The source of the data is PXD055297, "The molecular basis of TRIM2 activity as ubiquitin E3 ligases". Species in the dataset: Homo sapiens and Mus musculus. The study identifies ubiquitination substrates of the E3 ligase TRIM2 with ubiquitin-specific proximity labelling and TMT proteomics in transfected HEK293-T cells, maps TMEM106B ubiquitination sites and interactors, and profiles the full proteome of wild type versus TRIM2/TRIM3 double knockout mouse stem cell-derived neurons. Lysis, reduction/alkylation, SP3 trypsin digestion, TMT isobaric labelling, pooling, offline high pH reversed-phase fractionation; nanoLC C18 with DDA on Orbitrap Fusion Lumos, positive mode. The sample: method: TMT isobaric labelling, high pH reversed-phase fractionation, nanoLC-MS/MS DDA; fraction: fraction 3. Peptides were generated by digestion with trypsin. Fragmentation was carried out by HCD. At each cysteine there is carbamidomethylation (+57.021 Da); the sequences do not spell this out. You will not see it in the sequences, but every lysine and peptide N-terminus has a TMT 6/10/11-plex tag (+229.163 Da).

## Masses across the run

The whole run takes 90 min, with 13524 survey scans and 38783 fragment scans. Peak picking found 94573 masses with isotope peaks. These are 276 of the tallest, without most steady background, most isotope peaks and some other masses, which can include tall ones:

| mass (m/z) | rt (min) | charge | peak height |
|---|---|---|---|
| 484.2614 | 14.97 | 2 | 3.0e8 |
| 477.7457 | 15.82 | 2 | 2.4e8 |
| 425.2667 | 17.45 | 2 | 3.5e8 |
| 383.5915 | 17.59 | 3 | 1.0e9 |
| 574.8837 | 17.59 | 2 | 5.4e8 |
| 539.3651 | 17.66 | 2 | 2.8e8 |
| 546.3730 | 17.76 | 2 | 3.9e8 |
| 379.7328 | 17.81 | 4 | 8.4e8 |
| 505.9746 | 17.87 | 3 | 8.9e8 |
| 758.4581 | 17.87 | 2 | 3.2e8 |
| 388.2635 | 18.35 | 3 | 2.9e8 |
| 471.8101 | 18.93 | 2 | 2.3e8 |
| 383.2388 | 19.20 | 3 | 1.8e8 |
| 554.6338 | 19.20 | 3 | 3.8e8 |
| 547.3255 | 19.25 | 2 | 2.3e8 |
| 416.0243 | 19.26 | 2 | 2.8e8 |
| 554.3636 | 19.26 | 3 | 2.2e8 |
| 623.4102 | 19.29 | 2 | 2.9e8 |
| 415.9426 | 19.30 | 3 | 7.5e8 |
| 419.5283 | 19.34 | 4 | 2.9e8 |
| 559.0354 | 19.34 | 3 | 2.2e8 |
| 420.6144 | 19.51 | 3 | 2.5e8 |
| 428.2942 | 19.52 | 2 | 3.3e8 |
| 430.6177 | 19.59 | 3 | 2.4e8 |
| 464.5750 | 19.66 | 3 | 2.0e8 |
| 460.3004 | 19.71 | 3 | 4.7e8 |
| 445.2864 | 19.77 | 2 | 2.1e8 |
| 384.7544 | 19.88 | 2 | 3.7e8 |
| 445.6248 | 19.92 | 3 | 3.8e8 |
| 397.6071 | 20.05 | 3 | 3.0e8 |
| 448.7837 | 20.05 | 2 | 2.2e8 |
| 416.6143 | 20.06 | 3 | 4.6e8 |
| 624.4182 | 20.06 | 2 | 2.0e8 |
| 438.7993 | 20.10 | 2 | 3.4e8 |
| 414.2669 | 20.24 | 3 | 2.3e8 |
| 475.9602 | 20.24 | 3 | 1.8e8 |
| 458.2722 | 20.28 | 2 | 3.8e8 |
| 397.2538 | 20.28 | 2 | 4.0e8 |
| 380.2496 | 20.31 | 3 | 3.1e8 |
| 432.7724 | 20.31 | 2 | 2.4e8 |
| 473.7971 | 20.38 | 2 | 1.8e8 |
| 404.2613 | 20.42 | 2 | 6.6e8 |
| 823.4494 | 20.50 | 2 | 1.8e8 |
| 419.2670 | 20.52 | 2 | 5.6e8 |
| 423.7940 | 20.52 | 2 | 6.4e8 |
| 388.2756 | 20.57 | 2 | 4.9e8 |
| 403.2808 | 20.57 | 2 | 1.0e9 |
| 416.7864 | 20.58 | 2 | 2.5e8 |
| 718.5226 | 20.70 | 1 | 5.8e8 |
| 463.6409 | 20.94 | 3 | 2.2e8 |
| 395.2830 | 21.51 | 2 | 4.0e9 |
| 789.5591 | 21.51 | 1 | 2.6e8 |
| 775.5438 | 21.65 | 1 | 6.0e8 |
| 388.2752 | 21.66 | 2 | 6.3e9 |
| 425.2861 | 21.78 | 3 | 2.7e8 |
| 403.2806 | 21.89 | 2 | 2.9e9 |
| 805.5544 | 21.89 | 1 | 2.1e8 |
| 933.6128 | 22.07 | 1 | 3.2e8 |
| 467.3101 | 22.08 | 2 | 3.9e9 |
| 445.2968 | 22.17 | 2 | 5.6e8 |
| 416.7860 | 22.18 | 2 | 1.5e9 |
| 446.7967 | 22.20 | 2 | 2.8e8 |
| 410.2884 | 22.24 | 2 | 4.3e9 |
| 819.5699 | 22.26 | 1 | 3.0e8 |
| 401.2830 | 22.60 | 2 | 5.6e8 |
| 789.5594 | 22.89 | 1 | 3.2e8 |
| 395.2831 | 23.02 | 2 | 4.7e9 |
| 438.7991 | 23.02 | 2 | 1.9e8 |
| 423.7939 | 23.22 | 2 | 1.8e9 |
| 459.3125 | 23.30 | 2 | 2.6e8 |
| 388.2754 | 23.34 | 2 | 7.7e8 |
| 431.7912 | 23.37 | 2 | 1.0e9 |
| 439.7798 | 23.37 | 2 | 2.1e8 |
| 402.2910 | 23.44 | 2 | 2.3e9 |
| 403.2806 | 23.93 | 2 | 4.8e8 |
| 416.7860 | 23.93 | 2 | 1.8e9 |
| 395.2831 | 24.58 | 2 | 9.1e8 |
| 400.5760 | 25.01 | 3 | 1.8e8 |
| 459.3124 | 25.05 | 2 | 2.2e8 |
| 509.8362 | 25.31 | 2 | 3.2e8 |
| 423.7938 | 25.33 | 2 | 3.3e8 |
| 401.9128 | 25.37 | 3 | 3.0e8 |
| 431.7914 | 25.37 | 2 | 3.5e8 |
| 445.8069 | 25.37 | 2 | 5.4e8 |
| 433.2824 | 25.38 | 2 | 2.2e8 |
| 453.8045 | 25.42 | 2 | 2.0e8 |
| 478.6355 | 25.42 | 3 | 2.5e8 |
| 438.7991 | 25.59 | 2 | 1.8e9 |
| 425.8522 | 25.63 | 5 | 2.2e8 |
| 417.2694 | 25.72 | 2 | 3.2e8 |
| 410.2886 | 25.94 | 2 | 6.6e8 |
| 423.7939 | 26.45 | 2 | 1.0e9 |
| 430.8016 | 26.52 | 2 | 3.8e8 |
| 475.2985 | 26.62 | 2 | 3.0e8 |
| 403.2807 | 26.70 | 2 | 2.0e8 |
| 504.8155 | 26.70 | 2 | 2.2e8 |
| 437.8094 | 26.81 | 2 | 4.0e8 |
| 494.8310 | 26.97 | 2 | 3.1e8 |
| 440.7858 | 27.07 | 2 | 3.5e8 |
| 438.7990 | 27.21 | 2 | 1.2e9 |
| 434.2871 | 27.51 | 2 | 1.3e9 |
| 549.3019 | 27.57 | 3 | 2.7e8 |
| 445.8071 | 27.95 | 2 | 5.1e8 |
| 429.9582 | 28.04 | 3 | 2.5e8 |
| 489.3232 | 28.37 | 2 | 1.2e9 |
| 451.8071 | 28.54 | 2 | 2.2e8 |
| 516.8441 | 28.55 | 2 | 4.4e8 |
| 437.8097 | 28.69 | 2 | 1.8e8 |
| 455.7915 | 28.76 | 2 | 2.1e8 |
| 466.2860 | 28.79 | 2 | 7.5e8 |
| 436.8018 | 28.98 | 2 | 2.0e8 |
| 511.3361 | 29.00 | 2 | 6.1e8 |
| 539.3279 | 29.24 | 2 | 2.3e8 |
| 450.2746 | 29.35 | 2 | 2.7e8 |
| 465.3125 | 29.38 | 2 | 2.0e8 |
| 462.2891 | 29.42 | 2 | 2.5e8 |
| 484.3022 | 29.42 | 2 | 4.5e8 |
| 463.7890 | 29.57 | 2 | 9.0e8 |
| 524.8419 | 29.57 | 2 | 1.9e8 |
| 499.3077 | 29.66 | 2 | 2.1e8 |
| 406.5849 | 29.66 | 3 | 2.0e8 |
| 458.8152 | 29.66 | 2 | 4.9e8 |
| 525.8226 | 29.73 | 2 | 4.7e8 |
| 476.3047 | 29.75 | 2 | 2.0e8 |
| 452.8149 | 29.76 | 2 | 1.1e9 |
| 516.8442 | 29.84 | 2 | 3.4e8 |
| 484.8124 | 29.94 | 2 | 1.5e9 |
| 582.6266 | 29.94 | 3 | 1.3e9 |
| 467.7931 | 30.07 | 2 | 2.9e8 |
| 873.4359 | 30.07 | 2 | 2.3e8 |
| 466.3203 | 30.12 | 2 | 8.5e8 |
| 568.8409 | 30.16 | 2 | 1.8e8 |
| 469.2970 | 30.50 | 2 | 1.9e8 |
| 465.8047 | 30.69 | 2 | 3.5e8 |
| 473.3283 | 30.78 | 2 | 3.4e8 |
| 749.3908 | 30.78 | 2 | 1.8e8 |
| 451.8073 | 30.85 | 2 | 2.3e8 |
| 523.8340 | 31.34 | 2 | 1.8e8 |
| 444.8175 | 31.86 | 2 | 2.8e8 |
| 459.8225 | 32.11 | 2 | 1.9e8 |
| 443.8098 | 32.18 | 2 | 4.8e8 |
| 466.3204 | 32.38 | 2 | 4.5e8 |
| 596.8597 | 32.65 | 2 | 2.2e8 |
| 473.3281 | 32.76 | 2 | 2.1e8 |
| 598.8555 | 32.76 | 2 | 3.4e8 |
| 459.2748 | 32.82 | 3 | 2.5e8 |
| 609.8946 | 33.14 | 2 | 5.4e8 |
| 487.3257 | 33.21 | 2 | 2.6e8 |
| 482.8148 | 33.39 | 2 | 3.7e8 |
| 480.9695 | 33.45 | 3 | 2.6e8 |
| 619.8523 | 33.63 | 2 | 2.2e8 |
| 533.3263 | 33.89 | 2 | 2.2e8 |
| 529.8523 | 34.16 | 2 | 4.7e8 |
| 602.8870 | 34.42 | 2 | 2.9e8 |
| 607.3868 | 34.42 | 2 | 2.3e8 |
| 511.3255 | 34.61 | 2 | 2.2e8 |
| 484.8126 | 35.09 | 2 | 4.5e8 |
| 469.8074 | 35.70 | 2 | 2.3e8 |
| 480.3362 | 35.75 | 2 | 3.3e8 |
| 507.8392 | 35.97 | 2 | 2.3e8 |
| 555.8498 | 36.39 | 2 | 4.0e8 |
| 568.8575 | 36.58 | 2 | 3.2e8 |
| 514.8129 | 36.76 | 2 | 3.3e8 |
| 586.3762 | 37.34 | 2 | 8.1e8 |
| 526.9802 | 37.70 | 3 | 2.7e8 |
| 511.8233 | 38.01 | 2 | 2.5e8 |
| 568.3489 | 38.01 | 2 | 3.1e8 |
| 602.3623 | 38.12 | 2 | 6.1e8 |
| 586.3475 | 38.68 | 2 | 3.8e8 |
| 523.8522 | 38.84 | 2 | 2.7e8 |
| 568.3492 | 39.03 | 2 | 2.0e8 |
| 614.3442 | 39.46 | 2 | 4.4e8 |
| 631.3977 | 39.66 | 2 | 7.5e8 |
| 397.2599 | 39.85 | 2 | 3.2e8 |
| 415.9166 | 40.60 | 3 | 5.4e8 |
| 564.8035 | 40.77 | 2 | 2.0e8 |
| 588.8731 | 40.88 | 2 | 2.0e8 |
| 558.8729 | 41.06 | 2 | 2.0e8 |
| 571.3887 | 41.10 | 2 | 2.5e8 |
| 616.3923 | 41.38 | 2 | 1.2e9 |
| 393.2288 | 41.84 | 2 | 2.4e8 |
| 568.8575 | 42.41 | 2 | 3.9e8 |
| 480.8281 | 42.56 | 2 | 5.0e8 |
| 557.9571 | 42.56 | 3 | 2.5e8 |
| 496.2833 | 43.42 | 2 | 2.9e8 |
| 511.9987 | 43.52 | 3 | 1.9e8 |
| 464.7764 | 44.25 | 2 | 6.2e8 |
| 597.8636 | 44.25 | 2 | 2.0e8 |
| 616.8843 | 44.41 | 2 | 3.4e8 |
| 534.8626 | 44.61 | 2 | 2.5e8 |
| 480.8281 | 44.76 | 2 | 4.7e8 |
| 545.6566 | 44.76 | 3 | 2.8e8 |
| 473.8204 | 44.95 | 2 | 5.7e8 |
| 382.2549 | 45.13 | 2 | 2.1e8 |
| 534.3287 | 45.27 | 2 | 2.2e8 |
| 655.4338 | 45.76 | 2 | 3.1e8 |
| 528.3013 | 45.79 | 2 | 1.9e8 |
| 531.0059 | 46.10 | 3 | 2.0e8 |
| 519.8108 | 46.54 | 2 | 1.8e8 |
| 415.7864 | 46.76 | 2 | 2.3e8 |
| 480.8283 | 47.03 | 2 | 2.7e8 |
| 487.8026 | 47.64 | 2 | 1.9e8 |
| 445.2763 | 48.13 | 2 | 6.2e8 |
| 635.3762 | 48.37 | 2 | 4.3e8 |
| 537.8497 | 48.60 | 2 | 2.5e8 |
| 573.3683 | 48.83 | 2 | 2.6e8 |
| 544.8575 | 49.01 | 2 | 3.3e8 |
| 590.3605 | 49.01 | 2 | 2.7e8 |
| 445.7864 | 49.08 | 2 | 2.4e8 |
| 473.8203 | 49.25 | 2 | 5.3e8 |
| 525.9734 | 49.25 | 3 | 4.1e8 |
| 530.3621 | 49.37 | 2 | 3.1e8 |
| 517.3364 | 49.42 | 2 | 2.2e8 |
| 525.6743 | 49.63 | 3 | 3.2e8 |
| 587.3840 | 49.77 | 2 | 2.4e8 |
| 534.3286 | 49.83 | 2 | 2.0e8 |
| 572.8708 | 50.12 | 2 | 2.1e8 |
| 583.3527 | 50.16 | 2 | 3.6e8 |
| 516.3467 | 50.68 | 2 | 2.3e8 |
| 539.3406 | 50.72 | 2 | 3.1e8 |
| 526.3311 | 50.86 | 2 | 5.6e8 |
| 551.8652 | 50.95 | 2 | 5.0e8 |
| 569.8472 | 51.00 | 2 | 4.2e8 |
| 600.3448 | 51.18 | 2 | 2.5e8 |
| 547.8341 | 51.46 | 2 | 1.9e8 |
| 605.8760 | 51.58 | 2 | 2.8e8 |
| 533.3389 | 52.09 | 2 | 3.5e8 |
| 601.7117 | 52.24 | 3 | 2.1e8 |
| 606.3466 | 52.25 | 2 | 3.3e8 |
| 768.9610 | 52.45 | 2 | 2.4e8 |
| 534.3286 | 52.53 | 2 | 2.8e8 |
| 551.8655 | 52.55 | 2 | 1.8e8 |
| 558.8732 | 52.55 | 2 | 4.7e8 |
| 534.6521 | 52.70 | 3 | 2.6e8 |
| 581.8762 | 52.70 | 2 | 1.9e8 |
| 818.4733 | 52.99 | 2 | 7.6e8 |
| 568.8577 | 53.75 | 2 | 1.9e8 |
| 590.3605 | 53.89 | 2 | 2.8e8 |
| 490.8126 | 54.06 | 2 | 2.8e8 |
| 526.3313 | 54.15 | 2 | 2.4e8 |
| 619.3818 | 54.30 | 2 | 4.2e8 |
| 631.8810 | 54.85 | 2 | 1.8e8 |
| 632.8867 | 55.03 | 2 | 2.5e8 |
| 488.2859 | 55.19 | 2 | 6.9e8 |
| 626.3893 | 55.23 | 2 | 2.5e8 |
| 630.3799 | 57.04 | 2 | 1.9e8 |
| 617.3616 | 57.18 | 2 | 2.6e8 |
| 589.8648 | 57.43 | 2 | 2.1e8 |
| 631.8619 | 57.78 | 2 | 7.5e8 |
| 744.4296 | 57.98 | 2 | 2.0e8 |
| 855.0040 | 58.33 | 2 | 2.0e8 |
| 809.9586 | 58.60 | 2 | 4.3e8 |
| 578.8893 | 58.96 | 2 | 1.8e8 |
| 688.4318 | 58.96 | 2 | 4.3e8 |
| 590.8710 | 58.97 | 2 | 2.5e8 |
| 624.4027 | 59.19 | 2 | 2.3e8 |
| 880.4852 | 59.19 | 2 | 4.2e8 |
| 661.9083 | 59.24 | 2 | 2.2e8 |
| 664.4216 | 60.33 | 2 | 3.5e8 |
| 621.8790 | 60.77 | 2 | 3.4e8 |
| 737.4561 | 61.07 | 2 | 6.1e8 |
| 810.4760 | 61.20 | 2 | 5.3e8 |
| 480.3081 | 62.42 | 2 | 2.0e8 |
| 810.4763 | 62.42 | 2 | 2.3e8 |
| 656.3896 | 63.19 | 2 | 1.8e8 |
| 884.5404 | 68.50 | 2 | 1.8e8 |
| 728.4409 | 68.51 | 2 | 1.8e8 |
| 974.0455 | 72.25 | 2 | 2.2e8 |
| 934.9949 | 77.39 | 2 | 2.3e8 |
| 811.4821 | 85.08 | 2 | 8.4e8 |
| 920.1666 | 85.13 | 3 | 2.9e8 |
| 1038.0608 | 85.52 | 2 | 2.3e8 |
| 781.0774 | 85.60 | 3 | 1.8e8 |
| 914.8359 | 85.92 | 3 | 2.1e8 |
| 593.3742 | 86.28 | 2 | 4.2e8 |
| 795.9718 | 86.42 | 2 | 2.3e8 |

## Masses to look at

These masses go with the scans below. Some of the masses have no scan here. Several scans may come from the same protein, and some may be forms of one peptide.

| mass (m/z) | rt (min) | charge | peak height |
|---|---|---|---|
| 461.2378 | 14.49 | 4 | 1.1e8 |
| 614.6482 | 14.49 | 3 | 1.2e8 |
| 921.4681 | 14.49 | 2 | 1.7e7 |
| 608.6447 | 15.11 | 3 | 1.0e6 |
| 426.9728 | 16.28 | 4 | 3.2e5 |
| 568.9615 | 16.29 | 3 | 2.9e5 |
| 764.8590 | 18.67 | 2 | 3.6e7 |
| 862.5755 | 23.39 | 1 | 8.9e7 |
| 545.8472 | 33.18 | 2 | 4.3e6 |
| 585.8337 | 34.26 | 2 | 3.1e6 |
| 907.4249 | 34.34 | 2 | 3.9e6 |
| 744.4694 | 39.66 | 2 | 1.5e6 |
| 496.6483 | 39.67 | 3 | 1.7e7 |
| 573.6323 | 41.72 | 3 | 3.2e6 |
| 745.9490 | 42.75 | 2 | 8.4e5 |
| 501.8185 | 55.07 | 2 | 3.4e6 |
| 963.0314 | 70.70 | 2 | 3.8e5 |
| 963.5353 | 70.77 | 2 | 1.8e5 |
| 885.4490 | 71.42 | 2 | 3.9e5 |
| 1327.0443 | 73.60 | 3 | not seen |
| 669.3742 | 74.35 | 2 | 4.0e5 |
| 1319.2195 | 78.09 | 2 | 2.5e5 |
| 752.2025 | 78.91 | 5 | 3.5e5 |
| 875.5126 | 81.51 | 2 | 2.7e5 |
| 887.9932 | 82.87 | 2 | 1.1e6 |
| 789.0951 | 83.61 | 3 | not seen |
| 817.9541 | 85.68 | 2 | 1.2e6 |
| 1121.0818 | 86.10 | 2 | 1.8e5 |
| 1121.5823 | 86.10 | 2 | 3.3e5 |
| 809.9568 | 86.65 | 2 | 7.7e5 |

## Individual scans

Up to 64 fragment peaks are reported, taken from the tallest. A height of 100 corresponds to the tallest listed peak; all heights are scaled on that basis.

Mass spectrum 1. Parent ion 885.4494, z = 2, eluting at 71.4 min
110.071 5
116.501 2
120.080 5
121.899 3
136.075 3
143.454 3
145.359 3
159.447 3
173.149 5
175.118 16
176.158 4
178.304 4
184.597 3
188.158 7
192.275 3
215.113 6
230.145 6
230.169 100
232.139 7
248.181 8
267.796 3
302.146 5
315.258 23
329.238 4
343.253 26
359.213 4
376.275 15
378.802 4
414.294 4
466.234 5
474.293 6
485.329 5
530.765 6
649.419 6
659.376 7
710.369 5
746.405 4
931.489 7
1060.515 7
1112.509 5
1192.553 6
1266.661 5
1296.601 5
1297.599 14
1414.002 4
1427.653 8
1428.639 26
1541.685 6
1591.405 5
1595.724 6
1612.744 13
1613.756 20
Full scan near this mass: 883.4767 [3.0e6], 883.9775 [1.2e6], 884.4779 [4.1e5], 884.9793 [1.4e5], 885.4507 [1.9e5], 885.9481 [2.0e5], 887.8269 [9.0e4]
Assignments: 175.12 y1 +R, 232.14 y2 +G, 466.23 y4 +FS, 710.37 y6 +ML, 1296.60 y13, 1427.65 y14 +M, 343.25 b1 +I, 474.29 b2 +M, 659.38 b5 +GGA, 746.41 b6 +S, 931.49 b8 +AN, 1060.52 b9 +E, 215.11 y2-NH3, 302.15 y3-NH3, 315.26 a1, 120.08 F immonium, 230.17 whole tag
Call: IMGGASANEMLFSGR
Confidence: 99%
Also possible: none in contention
Protein: Chromodomain Y-like protein (Cdyl, Q9WTK2)

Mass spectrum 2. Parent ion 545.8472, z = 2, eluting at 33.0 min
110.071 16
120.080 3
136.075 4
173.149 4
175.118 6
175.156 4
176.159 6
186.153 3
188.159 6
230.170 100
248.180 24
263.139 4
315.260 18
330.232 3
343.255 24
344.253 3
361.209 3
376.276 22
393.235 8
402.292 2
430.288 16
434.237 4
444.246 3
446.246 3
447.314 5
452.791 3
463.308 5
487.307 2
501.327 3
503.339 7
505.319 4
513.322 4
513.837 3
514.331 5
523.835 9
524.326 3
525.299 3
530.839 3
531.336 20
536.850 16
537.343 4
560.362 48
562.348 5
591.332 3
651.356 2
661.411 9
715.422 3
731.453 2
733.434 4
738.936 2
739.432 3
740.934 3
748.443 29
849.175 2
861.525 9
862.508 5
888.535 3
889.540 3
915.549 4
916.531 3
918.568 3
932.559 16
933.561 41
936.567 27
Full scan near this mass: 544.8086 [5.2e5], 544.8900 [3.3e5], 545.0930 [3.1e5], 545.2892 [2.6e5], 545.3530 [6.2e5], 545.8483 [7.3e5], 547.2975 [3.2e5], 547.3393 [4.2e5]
Assignments: none made
Call: unknown

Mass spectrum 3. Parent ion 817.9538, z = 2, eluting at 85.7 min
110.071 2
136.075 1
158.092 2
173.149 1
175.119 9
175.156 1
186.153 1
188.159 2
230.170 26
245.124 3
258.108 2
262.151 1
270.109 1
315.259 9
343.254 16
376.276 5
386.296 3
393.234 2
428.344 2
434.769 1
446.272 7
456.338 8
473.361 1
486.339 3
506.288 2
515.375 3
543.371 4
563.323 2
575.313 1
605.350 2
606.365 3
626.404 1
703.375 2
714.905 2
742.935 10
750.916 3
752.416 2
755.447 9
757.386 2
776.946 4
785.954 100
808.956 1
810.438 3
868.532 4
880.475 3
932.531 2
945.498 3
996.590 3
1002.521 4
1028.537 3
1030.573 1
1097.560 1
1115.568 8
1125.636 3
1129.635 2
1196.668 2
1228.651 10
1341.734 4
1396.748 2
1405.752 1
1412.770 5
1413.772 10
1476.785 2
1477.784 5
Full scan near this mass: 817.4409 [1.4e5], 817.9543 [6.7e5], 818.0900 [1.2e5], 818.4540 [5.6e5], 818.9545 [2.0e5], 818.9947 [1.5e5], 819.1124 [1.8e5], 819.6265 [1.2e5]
Assignments: 175.12 y1 +R, 262.15 y2 +S, 446.27 y4 +AL, 575.31 y5 +E, 703.38 y6 +Q, 945.50 y8 +EL, 343.25 b1 +L, 456.34 b2 +L, 543.37 b3 +S, 932.53 b6 +M[Oxidation]EL, 158.09 y1-NH3, 245.12 y2-NH3, 1028.54 y9-CH4SO, 1115.57 y10-CH4SO, 1228.65 y11-CH4SO, 626.40 b4-CH4SO, 755.45 b5-CH4SO, 868.53 b6-CH4SO, 996.59 b7-CH4SO, 1125.64 b8-CH4SO, 1196.67 b9-CH4SO, 315.26 a1, 428.34 a2, 515.38 a3, 785.95 p-CH4SO(2+), 230.17 whole tag
Call: LLSM[Oxidation]ELQEALSR
Confidence: 99%
Also possible: none in contention
Protein: Protein canopy homolog 4 (Cnpy4, Q8BQ47)

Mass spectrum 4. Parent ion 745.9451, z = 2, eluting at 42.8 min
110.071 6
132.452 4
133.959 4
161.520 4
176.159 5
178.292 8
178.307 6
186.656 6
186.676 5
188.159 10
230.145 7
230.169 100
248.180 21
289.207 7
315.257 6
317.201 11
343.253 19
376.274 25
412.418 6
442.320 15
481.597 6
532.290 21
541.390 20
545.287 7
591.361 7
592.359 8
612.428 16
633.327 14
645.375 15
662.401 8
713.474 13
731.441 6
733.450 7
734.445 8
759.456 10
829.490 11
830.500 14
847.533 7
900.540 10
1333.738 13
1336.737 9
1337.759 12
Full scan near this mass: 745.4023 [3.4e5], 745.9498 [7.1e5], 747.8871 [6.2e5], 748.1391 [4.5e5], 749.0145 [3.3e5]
Assignments: 376.27 y1 +K, 591.36 y3 +SQ, 662.40 y4 +A, 317.20 b1 +S, 532.29 b3 +SQ, 645.38 b4 +L, 829.49 b6 +LA, 900.54 b7 +A, 289.21 a1, 230.17 whole tag
Call: SSQLLAASQK
Confidence: 90%
Also possible: none in contention
Protein: Chromodomain Y-like protein (Cdyl, Q9WTK2)

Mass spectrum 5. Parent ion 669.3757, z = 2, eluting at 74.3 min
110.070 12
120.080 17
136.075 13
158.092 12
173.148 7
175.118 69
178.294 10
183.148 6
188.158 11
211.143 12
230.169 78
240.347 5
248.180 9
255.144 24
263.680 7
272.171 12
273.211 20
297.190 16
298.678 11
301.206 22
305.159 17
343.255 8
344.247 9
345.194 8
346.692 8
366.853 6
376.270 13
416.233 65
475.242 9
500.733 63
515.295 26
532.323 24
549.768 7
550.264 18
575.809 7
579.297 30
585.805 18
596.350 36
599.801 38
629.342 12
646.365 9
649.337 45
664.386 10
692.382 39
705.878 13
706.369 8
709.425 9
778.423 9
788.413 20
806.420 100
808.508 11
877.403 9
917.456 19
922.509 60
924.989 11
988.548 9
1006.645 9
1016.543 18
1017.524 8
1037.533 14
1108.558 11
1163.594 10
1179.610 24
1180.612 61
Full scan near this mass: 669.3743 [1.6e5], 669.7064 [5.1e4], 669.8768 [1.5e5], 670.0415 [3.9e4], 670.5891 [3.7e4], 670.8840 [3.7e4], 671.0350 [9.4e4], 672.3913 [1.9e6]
Assignments: 175.12 y1 +R, 532.32 y4 +PLF, 646.37 y5 +N, 922.51 y7 +YL, 1037.53 y8 +D, 301.21 b1 +A, 416.23 b2 +D, 579.30 b3 +Y, 692.38 b4 +L, 806.42 b5 +N, 1016.54 b7 +PL, 158.09 y1-NH3, 305.16 y2-NH3, 515.30 y4-NH3, 629.34 y5-NH3, 788.41 b5-H2O, 273.21 a1, 664.39 a4, 778.42 a5, 183.15 int PL-CO, 211.14 int PL, 120.08 F immonium, 136.08 Y immonium, 230.17 whole tag
Call: ADYLNPLFR
Confidence: 99%
Also possible: none in contention
Protein: Phosphatidylinositol-3-phosphate phosphatase MTMR7 (Mtmr7, Q9Z2C9)

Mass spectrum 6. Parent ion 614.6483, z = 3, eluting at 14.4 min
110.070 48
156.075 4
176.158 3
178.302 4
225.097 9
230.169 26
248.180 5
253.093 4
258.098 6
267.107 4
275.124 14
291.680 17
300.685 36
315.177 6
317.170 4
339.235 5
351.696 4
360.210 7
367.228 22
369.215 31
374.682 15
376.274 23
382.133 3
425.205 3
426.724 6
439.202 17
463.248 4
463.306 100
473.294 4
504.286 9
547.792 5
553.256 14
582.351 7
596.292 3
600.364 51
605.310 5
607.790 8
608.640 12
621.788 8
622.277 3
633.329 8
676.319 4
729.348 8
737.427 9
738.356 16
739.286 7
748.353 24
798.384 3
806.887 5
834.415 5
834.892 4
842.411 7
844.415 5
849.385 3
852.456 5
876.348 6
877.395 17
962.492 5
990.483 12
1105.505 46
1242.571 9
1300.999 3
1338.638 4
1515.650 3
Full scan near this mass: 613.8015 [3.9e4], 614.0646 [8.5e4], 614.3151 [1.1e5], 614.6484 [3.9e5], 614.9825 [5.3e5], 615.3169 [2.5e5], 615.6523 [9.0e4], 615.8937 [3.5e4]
Assignments: 376.27 y1 +K, 463.31 y2 +S, 600.36 y3 +H, 300.69 y3(2+), 737.43 y4 +H, 369.22 y4(2+), 852.46 y5 +D, 426.72 y5(2+), 547.79 y7(2+) +EI, 605.31 y8(2+) +D, 1338.64 y9 +E, 738.36 y10(2+) +H, 367.23 b1 +H, 504.29 b2 +H, 633.33 b3 +E, 317.17 b3(2+), 748.35 b4 +D, 374.68 b4(2+), 877.40 b5 +E, 439.20 b5(2+), 990.48 b6 +I, 1105.51 b7 +D, 553.26 b7(2+), 1242.57 b8 +H, 621.79 b8(2+), 582.35 y3-H2O, 291.68 y3-H2O(2+), 360.21 y4-H2O(2+), 596.29 y8-H2O(2+), 729.35 y10-H2O(2+), 339.24 a1, 962.49 a6, 608.64 p-H2O(3+), 225.10 int HS, 253.09 int DH, 267.11 int HE, 275.12 int HH, 382.13 int HED, 110.07 H immonium, 230.17 whole tag
Call: HHEDEIDHHSK
Confidence: 99%
Also possible: none in contention
Protein: ATPase inhibitor, mitochondrial (Atp5if1, O35143)

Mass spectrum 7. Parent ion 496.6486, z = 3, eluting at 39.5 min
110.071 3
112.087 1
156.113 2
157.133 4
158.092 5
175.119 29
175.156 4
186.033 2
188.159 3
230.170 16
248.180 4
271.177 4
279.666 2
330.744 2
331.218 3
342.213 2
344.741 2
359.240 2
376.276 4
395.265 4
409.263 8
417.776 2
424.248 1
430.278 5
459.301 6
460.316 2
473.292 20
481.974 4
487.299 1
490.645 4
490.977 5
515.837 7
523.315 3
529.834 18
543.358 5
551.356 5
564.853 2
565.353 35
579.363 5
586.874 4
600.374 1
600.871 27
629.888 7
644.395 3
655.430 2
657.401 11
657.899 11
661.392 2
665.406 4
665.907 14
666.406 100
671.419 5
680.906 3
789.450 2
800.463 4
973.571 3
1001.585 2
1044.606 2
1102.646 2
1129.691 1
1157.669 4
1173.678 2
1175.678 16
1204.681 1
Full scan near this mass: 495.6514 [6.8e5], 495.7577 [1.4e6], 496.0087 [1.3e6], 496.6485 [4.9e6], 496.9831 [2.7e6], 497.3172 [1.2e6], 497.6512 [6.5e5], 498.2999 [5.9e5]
Assignments: 175.12 y1 +R, 359.24 y3 +AL, 430.28 y4 +A, 543.36 y5 +L, 671.42 y6 +Q, 800.46 y7 +E, 579.36 y8(2+) +K, 331.22 b1 +T, 344.74 b2(2+) +K, 409.26 b3(2+) +E, 473.29 b4(2+) +Q, 529.83 b5(2+) +L, 1129.69 b6 +A, 565.35 b6(2+), 600.87 b7(2+) +A, 158.09 y1-NH3, 271.18 y2-NH3, 342.21 y3-NH3, 490.65 p-H2O(3+), 490.98 p-NH3(3+), 112.09 R-NH3 immonium, 230.17 whole tag
Call: TKEQLAALR
Confidence: 99%
Also possible: none in contention
Protein: ATPase inhibitor, mitochondrial (Atp5if1, O35143)

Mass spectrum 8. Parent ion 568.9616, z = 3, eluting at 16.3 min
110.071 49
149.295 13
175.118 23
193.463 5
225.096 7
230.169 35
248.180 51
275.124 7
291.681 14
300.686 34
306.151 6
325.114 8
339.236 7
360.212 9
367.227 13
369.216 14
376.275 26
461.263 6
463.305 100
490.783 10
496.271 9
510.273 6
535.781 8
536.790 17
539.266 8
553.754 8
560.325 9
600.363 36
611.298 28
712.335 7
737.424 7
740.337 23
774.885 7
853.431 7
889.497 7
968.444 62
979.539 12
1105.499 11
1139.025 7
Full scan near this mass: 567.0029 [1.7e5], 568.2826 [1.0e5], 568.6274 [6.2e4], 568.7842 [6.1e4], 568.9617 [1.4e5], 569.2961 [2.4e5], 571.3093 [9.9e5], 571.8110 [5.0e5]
Compared with scan 6, the neutral mass is about 137.06 Da lighter. Recurring here: that scan's b1, y1, y2, y3, y3(2+), y4 and y4(2+). Moved by the same mass, divided by the ion's charge: scan 6's b3 to 496.27 (b2 here), b4 to 611.30 (b3 here), b4(2+) to 306.15 (b3(2+) here), b5 to 740.34 (b4 here), b6 to 853.43 (b5 here).
Assignments: 376.28 y1 +K, 463.31 y2 +S, 600.36 y3 +H, 300.69 y3(2+), 737.42 y4 +H, 369.22 y4(2+), 367.23 b1 +H, 496.27 b2 +E, 611.30 b3 +D, 306.15 b3(2+), 740.34 b4 +E, 853.43 b5 +I, 968.44 b6 +D, 1105.50 b7 +H, 291.68 y3-H2O(2+), 360.21 y4-H2O(2+), 339.24 a1, 225.10 int HS, 275.12 int HH, 110.07 H immonium, 230.17 whole tag
Call: HEDEIDHHSK
Confidence: 99%
Also possible: none in contention
Protein: ATPase inhibitor, mitochondrial (Atp5if1, O35143)

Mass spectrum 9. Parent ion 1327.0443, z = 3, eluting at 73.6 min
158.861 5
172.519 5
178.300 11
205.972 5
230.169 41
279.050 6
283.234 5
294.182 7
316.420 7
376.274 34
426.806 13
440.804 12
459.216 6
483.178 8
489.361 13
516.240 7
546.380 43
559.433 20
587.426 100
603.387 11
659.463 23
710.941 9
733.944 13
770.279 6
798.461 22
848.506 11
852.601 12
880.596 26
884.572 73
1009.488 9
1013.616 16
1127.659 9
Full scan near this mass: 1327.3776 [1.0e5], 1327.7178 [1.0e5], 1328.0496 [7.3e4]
Assignments: none made
Call: unidentified

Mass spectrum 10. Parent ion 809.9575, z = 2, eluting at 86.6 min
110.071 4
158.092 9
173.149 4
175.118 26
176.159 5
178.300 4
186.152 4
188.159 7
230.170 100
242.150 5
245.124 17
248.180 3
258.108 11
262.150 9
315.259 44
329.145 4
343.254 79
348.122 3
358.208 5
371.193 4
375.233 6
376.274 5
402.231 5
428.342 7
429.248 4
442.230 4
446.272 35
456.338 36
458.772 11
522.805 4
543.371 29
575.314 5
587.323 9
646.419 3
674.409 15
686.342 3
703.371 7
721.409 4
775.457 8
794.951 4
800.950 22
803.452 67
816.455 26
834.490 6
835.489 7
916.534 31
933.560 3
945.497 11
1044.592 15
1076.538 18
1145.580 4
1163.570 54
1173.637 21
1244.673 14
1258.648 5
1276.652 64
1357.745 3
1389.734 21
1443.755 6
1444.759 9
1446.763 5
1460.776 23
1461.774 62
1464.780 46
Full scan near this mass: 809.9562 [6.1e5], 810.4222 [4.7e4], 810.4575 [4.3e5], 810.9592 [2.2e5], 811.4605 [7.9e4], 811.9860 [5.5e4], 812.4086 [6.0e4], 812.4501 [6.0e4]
Compared with scan 3, this peptide measures about 15.99 Da lighter. Recurring here: scan 3's b2, b3, y1, y2, y4, y5, y6 and y8. Shifted by that mass: scan 3's b6 to 916.53.
Assignments: 175.12 y1 +R, 262.15 y2 +S, 375.23 y3 +L, 446.27 y4 +A, 575.31 y5 +E, 703.37 y6 +Q, 816.46 y7 +L, 945.50 y8 +E, 1076.54 y9 +M, 1163.57 y10 +S, 1276.65 y11 +L, 343.25 b1 +L, 456.34 b2 +L, 543.37 b3 +S, 674.41 b4 +M, 803.45 b5 +E, 916.53 b6 +L, 1044.59 b7 +Q, 1173.64 b8 +E, 1244.67 b9 +A, 1357.75 b10 +L, 158.09 y1-NH3, 245.12 y2-NH3, 358.21 y3-NH3, 429.25 y4-NH3, 686.34 y6-NH3, 1258.65 y11-H2O, 315.26 a1, 428.34 a2, 646.42 a4, 775.46 a5, 800.95 p-H2O(2+), 242.15 int LQ, 258.11 int QE, 329.15 int QEA, 348.12 int SME, 371.19 int ELQ, 442.23 int LQEA, 230.17 whole tag
Call: LLSMELQEALSR
Confidence: 99%
Also possible: none in contention
Protein: Protein canopy homolog 4 (Cnpy4, Q8BQ47)

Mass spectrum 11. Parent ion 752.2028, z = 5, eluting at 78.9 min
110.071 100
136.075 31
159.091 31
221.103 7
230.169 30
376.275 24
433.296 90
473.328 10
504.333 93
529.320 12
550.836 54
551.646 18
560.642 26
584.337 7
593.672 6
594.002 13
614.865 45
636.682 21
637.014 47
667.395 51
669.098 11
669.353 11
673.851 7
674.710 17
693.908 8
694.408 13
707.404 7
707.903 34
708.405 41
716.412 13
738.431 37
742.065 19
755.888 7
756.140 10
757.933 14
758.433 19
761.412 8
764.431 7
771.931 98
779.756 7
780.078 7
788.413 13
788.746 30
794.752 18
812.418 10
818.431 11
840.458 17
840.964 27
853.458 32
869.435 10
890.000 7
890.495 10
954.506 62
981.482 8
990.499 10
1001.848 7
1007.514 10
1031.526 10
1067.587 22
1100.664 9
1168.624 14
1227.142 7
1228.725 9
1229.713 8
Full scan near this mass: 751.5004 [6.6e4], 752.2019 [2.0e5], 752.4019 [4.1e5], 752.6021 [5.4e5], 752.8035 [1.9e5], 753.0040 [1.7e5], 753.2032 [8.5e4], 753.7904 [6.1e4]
Assignments: 376.28 y1 +K, 433.30 y2 +G, 504.33 y3 +A, 667.40 y4 +Y, 738.43 y5 +A, 853.46 y6 +D, 954.51 y7 +T, 1067.59 y8 +I, 1100.66 b7, 550.84 b7(2+), 1228.73 b8 +Q, 614.87 b8(2+), 707.90 b9(2+) +W, 771.93 b10(2+) +Q, 840.46 b11(2+) +H, 560.64 b11(3+), 890.00 b12(2+) +V, 593.67 b12(3+), 636.68 b13(3+) +E, 981.48 y17-NH3(2+), 110.07 H immonium, 136.08 Y immonium, 159.09 W immonium, 230.17 whole tag, 594.00 b12(3+) iso1, 637.01 b13(3+) iso1, 708.41 b9(2+) iso1, 840.96 b11(2+) iso1, 890.50 b12(2+) iso1
Call: YRPLILDQWQHVELSDGTAHTITDAYAGK
Confidence: 99%
Also possible: none in contention
Protein: Ciliary neurotrophic factor receptor subunit alpha (Cntfr, O88507)

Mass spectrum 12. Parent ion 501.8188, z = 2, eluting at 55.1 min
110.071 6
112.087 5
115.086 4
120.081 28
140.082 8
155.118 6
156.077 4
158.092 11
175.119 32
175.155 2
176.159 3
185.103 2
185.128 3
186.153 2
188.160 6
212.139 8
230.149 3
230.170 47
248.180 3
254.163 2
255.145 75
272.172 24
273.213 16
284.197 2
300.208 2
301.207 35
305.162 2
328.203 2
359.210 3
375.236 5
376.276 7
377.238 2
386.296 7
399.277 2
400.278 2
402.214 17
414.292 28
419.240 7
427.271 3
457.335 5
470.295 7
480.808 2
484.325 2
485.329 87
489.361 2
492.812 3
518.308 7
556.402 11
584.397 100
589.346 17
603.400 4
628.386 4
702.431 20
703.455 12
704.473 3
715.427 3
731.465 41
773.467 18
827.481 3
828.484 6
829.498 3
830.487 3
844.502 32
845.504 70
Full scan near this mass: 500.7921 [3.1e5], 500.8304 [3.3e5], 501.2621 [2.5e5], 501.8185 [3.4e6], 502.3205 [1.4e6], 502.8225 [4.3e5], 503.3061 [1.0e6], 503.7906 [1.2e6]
Assignments: 175.12 y1 +R, 272.17 y2 +P, 419.24 y3 +F, 518.31 y4 +V, 589.35 y5 +A, 702.43 y6 +I, 301.21 b1 +A, 414.29 b2 +I, 485.33 b3 +A, 584.40 b4 +V, 731.47 b5 +F, 158.09 y1-NH3, 254.16 y2-H2O, 255.15 y2-NH3, 402.21 y3-NH3, 273.21 a1, 386.30 a2, 457.34 a3, 556.40 a4, 492.81 p-H2O(2+), 185.13 int IA, 284.20 int IAV, 112.09 R-NH3 immonium, 120.08 F immonium, 230.17 whole tag
Call: AIAVFPR
Confidence: 99%
Also possible: none in contention
Protein: Low-density lipoprotein receptor-related protein 4 (LRP4, O75096, Homo sapiens)

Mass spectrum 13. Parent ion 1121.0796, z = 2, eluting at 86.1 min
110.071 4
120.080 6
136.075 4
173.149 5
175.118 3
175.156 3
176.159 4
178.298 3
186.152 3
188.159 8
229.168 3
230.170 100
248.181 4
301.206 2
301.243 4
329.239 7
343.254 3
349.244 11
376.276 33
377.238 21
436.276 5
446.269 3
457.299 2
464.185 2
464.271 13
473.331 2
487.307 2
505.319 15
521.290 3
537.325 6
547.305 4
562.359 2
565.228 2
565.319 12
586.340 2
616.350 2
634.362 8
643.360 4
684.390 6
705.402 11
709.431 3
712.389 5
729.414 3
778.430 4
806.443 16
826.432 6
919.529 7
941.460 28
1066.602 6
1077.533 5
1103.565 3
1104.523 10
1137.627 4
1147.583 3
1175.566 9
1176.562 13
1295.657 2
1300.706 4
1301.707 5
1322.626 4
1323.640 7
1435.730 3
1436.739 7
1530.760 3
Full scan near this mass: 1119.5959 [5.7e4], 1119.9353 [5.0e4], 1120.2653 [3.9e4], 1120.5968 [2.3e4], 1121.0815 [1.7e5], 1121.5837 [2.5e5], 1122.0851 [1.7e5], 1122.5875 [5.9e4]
Assignments: 376.28 y1 +K, 505.32 y2 +E, 634.36 y3 +E, 705.40 y4 +A, 806.44 y5 +T, 919.53 y6 +L, 1066.60 y7 +F, 1137.63 y8 +A, 1300.71 y9 +Y, 377.24 b1 +F, 464.27 b2 +S, 565.32 b3 +T, 712.39 b4 +F, 826.43 b5 +N, 941.46 b6 +D, 1104.52 b7 +Y, 1175.57 b8 +A, 1322.63 b9 +F, 1435.73 b10 +L, 487.31 y2-H2O, 616.35 y3-H2O, 547.31 b3-H2O, 349.24 a1, 436.28 a2, 537.33 a3, 684.39 a4, 120.08 F immonium, 136.08 Y immonium, 230.17 whole tag, 1176.56 b8 iso1, 1301.71 y9 iso1
Call: FSTFNDYAFLTAEEK
Confidence: 99%
Also possible: none in contention
Protein: RING finger and SPRY domain-containing protein 1 (Rspry1, Q8BVR6)

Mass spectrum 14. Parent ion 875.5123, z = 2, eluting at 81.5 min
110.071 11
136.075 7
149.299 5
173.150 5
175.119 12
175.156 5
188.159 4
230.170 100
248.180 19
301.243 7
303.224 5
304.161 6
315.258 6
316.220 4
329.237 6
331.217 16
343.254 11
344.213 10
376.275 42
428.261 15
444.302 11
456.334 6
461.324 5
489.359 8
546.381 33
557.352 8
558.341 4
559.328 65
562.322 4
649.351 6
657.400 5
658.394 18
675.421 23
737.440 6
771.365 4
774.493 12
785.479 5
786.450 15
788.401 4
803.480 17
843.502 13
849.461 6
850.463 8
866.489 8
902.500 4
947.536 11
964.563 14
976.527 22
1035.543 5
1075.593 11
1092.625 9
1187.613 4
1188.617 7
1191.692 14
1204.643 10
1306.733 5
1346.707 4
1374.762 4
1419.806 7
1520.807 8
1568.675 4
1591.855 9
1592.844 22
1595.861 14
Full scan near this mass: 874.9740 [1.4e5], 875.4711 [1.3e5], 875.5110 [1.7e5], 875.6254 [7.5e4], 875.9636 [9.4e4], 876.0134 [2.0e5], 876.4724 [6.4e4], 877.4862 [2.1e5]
Assignments: 376.28 y1 +K, 489.36 y2 +L, 546.38 y3 +G, 675.42 y4 +E, 774.49 y5 +V, 964.56 y6 +W[Trp->Kynurenin], 1092.63 y7 +Q, 1191.69 y8 +V, 1306.73 y9 +D, 1419.81 y10 +L, 331.22 b1 +T, 444.30 b2 +L, 559.33 b3 +D, 658.39 b4 +V, 786.45 b5 +Q, 976.53 b6 +W[Trp->Kynurenin], 1075.59 b7 +V, 1204.64 b8 +E, 1374.76 b10 +GL, 947.54 y6-NH3, 1187.61 b8-NH3, 303.22 a1, 230.17 whole tag
Call: TLDVQW[Trp->Kynurenin]VEGLK
Confidence: 90%
Also possible: none in contention
Protein: Lysine-specific demethylase 2B (Kdm2b, Q6P1G2)

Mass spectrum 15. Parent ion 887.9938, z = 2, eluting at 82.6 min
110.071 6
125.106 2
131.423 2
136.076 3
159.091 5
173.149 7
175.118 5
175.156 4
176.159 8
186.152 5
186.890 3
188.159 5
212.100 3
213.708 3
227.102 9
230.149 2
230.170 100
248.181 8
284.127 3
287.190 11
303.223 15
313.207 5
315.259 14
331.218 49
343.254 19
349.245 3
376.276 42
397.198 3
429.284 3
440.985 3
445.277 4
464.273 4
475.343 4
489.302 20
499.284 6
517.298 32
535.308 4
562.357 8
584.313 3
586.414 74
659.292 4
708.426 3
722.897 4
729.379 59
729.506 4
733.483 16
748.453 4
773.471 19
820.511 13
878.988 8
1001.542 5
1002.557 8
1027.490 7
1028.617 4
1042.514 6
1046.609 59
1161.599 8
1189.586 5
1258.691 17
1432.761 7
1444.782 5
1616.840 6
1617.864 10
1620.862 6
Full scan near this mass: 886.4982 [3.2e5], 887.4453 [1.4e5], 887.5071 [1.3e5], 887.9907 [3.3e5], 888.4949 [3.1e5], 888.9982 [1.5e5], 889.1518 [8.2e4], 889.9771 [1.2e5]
Assignments: 376.28 y1 +K, 586.41 y3 +PL, 733.48 y4 +F, 820.51 y5 +S, 1046.61 y7 +PE, 1258.69 y9 +PD, 1444.78 y10 +W, 722.90 y10(2+), 331.22 b1 +T, 517.30 b2 +W, 729.38 b4 +PD, 1042.51 b7 +PES, 1189.59 b8 +F, 1028.62 y7-H2O, 499.28 b2-H2O, 303.22 a1, 489.30 a2, 878.99 p-H2O(2+), 227.10 int PE, 159.09 W immonium, 230.17 whole tag
Call: TWPDPESFPLK
Confidence: 99%
Also possible: none in contention
Protein: Ciliary neurotrophic factor receptor subunit alpha (Cntfr, O88507)

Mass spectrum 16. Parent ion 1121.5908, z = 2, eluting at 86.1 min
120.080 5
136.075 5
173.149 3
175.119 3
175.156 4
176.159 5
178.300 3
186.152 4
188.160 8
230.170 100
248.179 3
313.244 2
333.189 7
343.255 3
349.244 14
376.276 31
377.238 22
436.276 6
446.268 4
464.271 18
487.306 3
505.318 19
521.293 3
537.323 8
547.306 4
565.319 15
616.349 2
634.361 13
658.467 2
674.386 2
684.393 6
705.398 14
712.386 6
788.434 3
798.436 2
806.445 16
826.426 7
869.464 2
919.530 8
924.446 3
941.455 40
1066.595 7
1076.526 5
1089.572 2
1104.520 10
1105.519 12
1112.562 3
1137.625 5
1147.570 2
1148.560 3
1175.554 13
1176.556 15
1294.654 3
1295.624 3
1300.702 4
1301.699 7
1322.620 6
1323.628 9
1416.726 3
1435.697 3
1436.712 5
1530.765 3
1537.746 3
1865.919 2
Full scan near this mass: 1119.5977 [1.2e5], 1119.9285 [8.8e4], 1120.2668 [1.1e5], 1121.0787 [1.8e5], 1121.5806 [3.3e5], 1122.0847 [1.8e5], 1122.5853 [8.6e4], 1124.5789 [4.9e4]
Assignments: 376.28 y1 +K, 505.32 y2 +E, 634.36 y3 +E, 705.40 y4 +A, 806.45 y5 +T, 919.53 y6 +L, 1066.60 y7 +F, 1137.63 y8 +A, 1300.70 y9 +Y, 377.24 b1 +F, 464.27 b2 +S, 565.32 b3 +T, 712.39 b4 +F, 826.43 b5 +N, 941.46 b6 +D, 1104.52 b7 +Y, 1175.55 b8 +A, 1322.62 b9 +F, 1435.70 b10 +L, 487.31 y2-H2O, 616.35 y3-H2O, 788.43 y5-H2O, 547.31 b3-H2O, 349.24 a1, 436.28 a2, 537.32 a3, 684.39 a4, 798.44 a5, 1076.53 a7, 1112.56 p-NH3(2+), 120.08 F immonium, 136.08 Y immonium, 230.17 whole tag, 1105.52 b7 iso1, 1176.56 b8 iso1, 1301.70 y9 iso1, 1323.63 b9 iso1, 1436.71 b10 iso1
Call: FSTFNDYAFLTAEEK as its M+1 isotope
Confidence: 90%
Also possible: none in contention
Protein: RING finger and SPRY domain-containing protein 1 (Rspry1, Q8BVR6)

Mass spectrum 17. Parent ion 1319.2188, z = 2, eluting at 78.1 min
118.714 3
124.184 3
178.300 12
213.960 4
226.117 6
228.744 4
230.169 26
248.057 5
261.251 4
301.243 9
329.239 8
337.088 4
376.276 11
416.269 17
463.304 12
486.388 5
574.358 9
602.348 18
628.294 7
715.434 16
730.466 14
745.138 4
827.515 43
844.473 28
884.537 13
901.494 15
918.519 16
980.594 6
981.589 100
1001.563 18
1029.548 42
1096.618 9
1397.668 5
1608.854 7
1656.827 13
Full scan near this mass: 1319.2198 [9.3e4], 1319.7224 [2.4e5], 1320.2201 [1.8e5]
Assignments: 376.28 y1 +K, 463.30 y2 +S, 730.47 y5 +PGL, 827.52 y6 +P, 884.54 y7 +G, 981.59 y8 +P, 1096.62 y9 +D, 1608.85 y14, 329.24 b1 +V, 416.27 b2 +S, 602.35 b3 +W, 715.43 b4 +L, 844.47 b5 +E, 901.49 b6 +G, 1029.55 b7 +Q, 1656.83 b13, 301.24 a1, 574.36 a3, 1001.56 a7, 226.12 int QP, 628.29 int PQSTVD, 230.17 whole tag
Call: VSWLEGQPQSTVDPGPPGLSK
Confidence: 99%
Also possible: none in contention
Protein: DnaJ homolog subfamily C member 17 (Dnajc17, Q91WT4)

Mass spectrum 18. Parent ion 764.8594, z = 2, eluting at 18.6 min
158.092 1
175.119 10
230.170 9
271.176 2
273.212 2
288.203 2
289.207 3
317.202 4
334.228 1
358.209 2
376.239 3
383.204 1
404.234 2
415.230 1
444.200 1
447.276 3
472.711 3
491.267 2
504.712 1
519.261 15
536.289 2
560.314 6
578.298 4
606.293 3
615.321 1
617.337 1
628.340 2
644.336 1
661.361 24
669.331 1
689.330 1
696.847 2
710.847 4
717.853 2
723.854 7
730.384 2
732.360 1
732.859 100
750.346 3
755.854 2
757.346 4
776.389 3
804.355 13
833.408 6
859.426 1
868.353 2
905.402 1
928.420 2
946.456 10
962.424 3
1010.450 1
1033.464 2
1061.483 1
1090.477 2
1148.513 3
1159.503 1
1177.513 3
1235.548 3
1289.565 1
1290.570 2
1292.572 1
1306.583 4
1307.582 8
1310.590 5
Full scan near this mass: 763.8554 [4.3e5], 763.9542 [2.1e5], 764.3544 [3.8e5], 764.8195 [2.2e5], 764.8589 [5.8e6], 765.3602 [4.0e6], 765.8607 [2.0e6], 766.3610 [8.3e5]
Assignments: 175.12 y1 +R, 288.20 y2 +I, 560.31 y6, 661.36 y7 +T, 776.39 y8 +D, 1010.45 y10 +SM[Oxidation], 317.20 b1 +S, 404.23 b2 +S, 519.26 b3 +D, 606.29 b4 +S, 868.35 b6 +M[Oxidation]D, 158.09 y1-NH3, 271.18 y2-NH3, 358.21 y3-NH3, 415.23 y4-NH3, 644.34 y7-NH3, 859.43 y9-CH4SO, 946.46 y10-CH4SO, 1061.48 y11-CH4SO, 1148.51 y12-CH4SO, 689.33 b5-CH4SO, 804.36 b6-CH4SO, 905.40 b7-CH4SO, 962.42 b8-CH4SO, 1033.46 b9-CH4SO, 1090.48 b10-CH4SO, 1177.51 b11-CH4SO, 289.21 a1, 376.24 a2, 491.27 a3, 578.30 a4, 732.86 p-CH4SO(2+), 755.85 p-H2O(2+), 230.17 whole tag
Call: SSDSM[Oxidation]DTGAGSIR
Confidence: 99%
Also possible: none in contention
Protein: ATPase inhibitor, mitochondrial (Atp5if1, O35143)

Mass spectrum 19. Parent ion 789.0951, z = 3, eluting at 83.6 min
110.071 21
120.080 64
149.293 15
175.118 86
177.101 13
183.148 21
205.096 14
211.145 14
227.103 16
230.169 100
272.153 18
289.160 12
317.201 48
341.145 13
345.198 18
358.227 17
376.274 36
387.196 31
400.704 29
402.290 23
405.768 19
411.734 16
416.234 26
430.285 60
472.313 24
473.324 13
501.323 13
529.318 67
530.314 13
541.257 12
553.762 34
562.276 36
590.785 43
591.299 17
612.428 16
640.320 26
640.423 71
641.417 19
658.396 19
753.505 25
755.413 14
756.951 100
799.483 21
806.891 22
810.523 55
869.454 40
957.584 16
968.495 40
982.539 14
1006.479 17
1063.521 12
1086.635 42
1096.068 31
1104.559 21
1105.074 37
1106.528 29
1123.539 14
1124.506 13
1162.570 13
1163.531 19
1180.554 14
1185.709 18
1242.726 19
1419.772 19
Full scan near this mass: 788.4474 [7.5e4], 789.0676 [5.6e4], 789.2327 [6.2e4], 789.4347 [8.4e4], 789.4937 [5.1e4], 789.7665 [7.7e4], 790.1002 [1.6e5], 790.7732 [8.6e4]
Assignments: 175.12 y1 +R, 387.20 y3 +PD, 272.15 y4(2+) +R, 400.70 y7(2+) +AGE, 1123.54 y10 +PPE, 562.28 y10(2+), 1180.55 y11 +G, 590.79 y11(2+), 640.32 y12(2+) +V, 806.89 y15(2+) +GFE, 968.50 y18(2+) +PLI, 317.20 b1 +S, 430.29 b2 +L, 640.42 b4 +PL, 753.51 b5 +I, 810.52 b6 +G, 957.58 b7 +F, 1086.64 b8 +E, 1185.71 b9 +V, 1242.73 b10 +G, 1096.07 b19(2+), 1106.53 y10-NH3, 553.76 y10-NH3(2+), 1163.53 y11-NH3, 402.29 a2, 612.43 a4, 177.10 int GF-CO, 183.15 int LP-CO, 205.10 int GF, 211.15 int LP, 227.10 int PE, 120.08 F immonium, 230.17 whole tag
Call: SLPLIGFEVGPPEAGERPDR
Confidence: 99%
Also possible: none in contention
Protein: FYVE, RhoGEF and PH domain-containing protein 1 (Fgd1, P52734)

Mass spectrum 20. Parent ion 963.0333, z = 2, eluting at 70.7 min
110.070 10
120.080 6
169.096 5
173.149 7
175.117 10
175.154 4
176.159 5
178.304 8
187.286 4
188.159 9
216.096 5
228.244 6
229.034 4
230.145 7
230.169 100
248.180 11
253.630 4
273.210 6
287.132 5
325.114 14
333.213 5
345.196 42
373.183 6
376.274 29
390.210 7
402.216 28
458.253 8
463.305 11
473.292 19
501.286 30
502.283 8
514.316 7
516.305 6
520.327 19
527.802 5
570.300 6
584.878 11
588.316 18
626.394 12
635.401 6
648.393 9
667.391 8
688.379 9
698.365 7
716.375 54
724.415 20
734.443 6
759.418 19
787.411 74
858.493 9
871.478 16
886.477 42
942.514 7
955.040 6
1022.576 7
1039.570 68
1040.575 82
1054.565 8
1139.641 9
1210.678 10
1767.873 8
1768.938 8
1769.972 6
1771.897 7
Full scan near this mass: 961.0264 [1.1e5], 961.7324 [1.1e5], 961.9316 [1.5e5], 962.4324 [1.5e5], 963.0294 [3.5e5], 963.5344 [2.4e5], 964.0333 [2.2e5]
Assignments: 376.27 y1 +K, 463.31 y2 +S, 520.33 y3 +G, 667.39 y4 +F, 724.42 y5 +G, 871.48 y6 +F, 942.51 y7 +A, 1039.57 y8 +P, 345.20 b1 +D, 402.22 b2 +G, 501.29 b3 +V, 588.32 b4 +S, 716.38 b5 +Q, 787.41 b6 +A, 886.48 b7 +V, 1054.57 b9 +PA, 570.30 b4-H2O, 698.37 b5-H2O, 473.29 a3, 688.38 a5, 759.42 a6, 169.10 int PA, 216.10 int SQ, 287.13 int SQA, 373.18 int PAFG, 120.08 F immonium, 230.17 whole tag, 1040.58 y8 iso1
Call: DGVSQAVPAFGFGSK
Confidence: 99%
Also possible: none in contention
Protein: Nucleoporin NUP42 (Nup42, Q8CIC2)

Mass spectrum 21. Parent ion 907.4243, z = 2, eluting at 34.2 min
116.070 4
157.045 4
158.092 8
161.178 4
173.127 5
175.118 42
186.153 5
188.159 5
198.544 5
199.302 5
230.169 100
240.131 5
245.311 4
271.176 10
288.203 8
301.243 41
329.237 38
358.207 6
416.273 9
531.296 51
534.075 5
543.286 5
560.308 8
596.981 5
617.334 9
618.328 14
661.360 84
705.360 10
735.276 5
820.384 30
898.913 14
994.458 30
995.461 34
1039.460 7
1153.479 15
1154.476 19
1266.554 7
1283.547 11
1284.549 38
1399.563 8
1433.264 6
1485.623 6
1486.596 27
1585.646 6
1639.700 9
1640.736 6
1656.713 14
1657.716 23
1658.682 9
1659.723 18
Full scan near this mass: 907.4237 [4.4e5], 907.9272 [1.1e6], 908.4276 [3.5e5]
Relative to scan 18, this peptide measures about 285.13 Da heavier. Recurring here: scan 18's y1, y2, y6 and y7. Shifted by that mass: scan 18's b6 to 1153.48 (b9 here).
Assignments: 175.12 y1 +R, 288.20 y2 +I, 560.31 y6, 661.36 y7 +T, 994.46 y10 +SMD, 1283.55 y13 +SSD, 1485.62 y15 +SD, 329.24 b1 +V, 416.27 b2 +S, 531.30 b3 +D, 618.33 b4 +S, 705.36 b5 +S, 820.38 b6 +D, 1153.48 b9 +SMD, 158.09 y1-NH3, 271.18 y2-NH3, 358.21 y3-NH3, 543.29 y6-NH3, 301.24 a1, 898.91 p-NH3(2+), 230.17 whole tag, 995.46 y10 iso1, 1154.48 b9 iso1
Call: VSDSSDSMDTGAGSIR
Confidence: 99%
Also possible: none in contention
Protein: ATPase inhibitor, mitochondrial (Atp5if1, O35143)

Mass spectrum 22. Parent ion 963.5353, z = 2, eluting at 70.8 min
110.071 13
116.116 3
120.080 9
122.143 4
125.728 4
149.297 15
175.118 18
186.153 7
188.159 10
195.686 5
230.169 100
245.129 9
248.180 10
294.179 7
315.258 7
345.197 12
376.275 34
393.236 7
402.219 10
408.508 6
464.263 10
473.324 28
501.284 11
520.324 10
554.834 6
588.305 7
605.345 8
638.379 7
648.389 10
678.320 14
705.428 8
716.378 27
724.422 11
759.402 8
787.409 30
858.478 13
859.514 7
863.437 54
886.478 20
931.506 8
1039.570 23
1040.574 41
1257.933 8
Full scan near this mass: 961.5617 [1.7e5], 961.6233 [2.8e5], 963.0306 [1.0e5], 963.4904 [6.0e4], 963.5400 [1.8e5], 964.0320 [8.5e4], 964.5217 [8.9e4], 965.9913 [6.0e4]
Assignments: 376.28 y1 +K, 520.32 y3 +GS, 724.42 y5 +GF, 1039.57 y8 +PAF, 605.35 y10(2+) +AV, 345.20 b1 +D, 402.22 b2 +G, 501.28 b3 +V, 716.38 b5 +SQ, 787.41 b6 +A, 886.48 b7 +V, 120.08 F immonium, 230.17 whole tag, 1040.57 y8 iso1
Call: DGVSQAVPAFGFGSK as its M+1 isotope
Confidence: 99%
Also possible: none in contention
Protein: Nucleoporin NUP42 (Nup42, Q8CIC2)

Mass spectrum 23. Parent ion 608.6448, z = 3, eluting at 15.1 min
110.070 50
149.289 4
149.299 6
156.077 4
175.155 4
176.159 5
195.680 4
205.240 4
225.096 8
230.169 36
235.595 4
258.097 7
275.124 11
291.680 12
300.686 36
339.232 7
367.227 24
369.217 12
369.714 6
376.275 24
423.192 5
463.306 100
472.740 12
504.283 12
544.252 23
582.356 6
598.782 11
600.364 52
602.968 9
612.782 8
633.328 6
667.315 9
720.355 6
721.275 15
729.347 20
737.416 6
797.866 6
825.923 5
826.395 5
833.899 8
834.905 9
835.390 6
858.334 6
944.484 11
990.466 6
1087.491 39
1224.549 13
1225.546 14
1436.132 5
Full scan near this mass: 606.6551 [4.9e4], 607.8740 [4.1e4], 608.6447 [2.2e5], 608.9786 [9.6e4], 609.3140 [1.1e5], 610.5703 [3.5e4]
Against scan 6, this peptide measures about 18.01 Da lighter. Recurring here: that scan's b2, b3, y1, y2, y3, y3(2+), y4 and y4(2+). Shifted by that mass, divided by the ion's charge: scan 6's b7 to 1087.49, b7(2+) to 544.25, b8 to 1224.55, b8(2+) to 612.78, y10(2+) to 729.35.
Assignments: 376.28 y1 +K, 463.31 y2 +S, 600.36 y3 +H, 300.69 y3(2+), 737.42 y4 +H, 369.22 y4(2+), 729.35 y10(2+), 367.23 b1 +H, 504.28 b2 +H, 633.33 b3 +E, 1087.49 b7, 544.25 b7(2+), 1224.55 b8 +H, 612.78 b8(2+), 582.36 y3-H2O, 291.68 y3-H2O(2+), 339.23 a1, 602.97 p-NH3(3+), 225.10 int HS, 275.12 int HH, 110.07 H immonium, 230.17 whole tag, 1225.55 b8 iso1
Call: HHEDEID[Dehydrated]HHSK
Confidence: 55%
Also possible: HHED[Dehydrated]EIDHHSK (30%)
The doubt is over which residue is modified.
Protein: ATPase inhibitor, mitochondrial (Atp5if1, O35143)

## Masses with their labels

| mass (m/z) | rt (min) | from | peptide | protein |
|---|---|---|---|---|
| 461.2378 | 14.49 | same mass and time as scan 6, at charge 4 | HHEDEIDHHSK | Atp5if1 |
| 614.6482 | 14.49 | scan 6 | HHEDEIDHHSK | Atp5if1 |
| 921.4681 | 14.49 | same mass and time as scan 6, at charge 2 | HHEDEIDHHSK | Atp5if1 |
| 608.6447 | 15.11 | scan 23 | HHEDEID[Dehydrated]HHSK (site uncertain) | Atp5if1 |
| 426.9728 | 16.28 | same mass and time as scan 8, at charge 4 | HEDEIDHHSK | Atp5if1 |
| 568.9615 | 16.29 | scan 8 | HEDEIDHHSK | Atp5if1 |
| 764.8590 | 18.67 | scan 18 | SSDSM[Oxidation]DTGAGSIR | Atp5if1 |
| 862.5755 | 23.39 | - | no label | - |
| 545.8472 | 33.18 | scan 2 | no label | - |
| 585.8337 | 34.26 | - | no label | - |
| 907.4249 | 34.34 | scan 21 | VSDSSDSMDTGAGSIR | Atp5if1 |
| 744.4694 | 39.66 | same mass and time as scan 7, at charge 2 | TKEQLAALR | Atp5if1 |
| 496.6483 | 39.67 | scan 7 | TKEQLAALR | Atp5if1 |
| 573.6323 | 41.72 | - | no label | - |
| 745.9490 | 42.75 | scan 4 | SSQLLAASQK | Cdyl |
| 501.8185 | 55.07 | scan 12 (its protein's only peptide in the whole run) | AIAVFPR | LRP4 (rests on one peptide) |
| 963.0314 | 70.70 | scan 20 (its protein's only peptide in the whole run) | DGVSQAVPAFGFGSK | Nup42 (rests on one peptide) |
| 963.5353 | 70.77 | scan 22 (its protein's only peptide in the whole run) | DGVSQAVPAFGFGSK as its M+1 isotope | Nup42 (rests on one peptide) |
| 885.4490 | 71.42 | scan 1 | IMGGASANEMLFSGR | Cdyl |
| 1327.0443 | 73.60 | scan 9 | no label | - |
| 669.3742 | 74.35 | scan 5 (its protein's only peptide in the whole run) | ADYLNPLFR | Mtmr7 (rests on one peptide) |
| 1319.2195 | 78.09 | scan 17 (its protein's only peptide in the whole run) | VSWLEGQPQSTVDPGPPGLSK | Dnajc17 (rests on one peptide) |
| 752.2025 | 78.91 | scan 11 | YRPLILDQWQHVELSDGTAHTITDAYAGK | Cntfr |
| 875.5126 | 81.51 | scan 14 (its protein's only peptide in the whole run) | TLDVQW[Trp->Kynurenin]VEGLK | Kdm2b (rests on one peptide) |
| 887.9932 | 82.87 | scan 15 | TWPDPESFPLK | Cntfr |
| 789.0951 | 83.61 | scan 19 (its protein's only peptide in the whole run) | SLPLIGFEVGPPEAGERPDR | Fgd1 (rests on one peptide) |
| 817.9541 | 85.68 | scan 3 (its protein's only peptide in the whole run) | LLSM[Oxidation]ELQEALSR | Cnpy4 (rests on one peptide) |
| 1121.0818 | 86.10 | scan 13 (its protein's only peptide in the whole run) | FSTFNDYAFLTAEEK | Rspry1 (rests on one peptide) |
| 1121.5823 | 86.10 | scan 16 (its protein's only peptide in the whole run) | FSTFNDYAFLTAEEK as its M+1 isotope | Rspry1 (rests on one peptide) |
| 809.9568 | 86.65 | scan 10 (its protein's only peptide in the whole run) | LLSMELQEALSR | Cnpy4 (rests on one peptide) |

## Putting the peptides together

- Scans 1 and 4: 2 peptides of Chromodomain Y-like protein (Cdyl, Q9WTK2). These scans cover residues 158-167 and 488-502 of its 593 residues.
- Scans 6, 7, 8, 18, 21 and 23: 5 peptides of ATPase inhibitor, mitochondrial (Atp5if1, O35143). These scans cover residues 26-41, 63-71 and 73-83 of its 106 residues.
- Scans 11 and 15: 2 peptides of Ciliary neurotrophic factor receptor subunit alpha (Cntfr, O88507). These scans cover residues 231-241 and 246-274 of its 372 residues.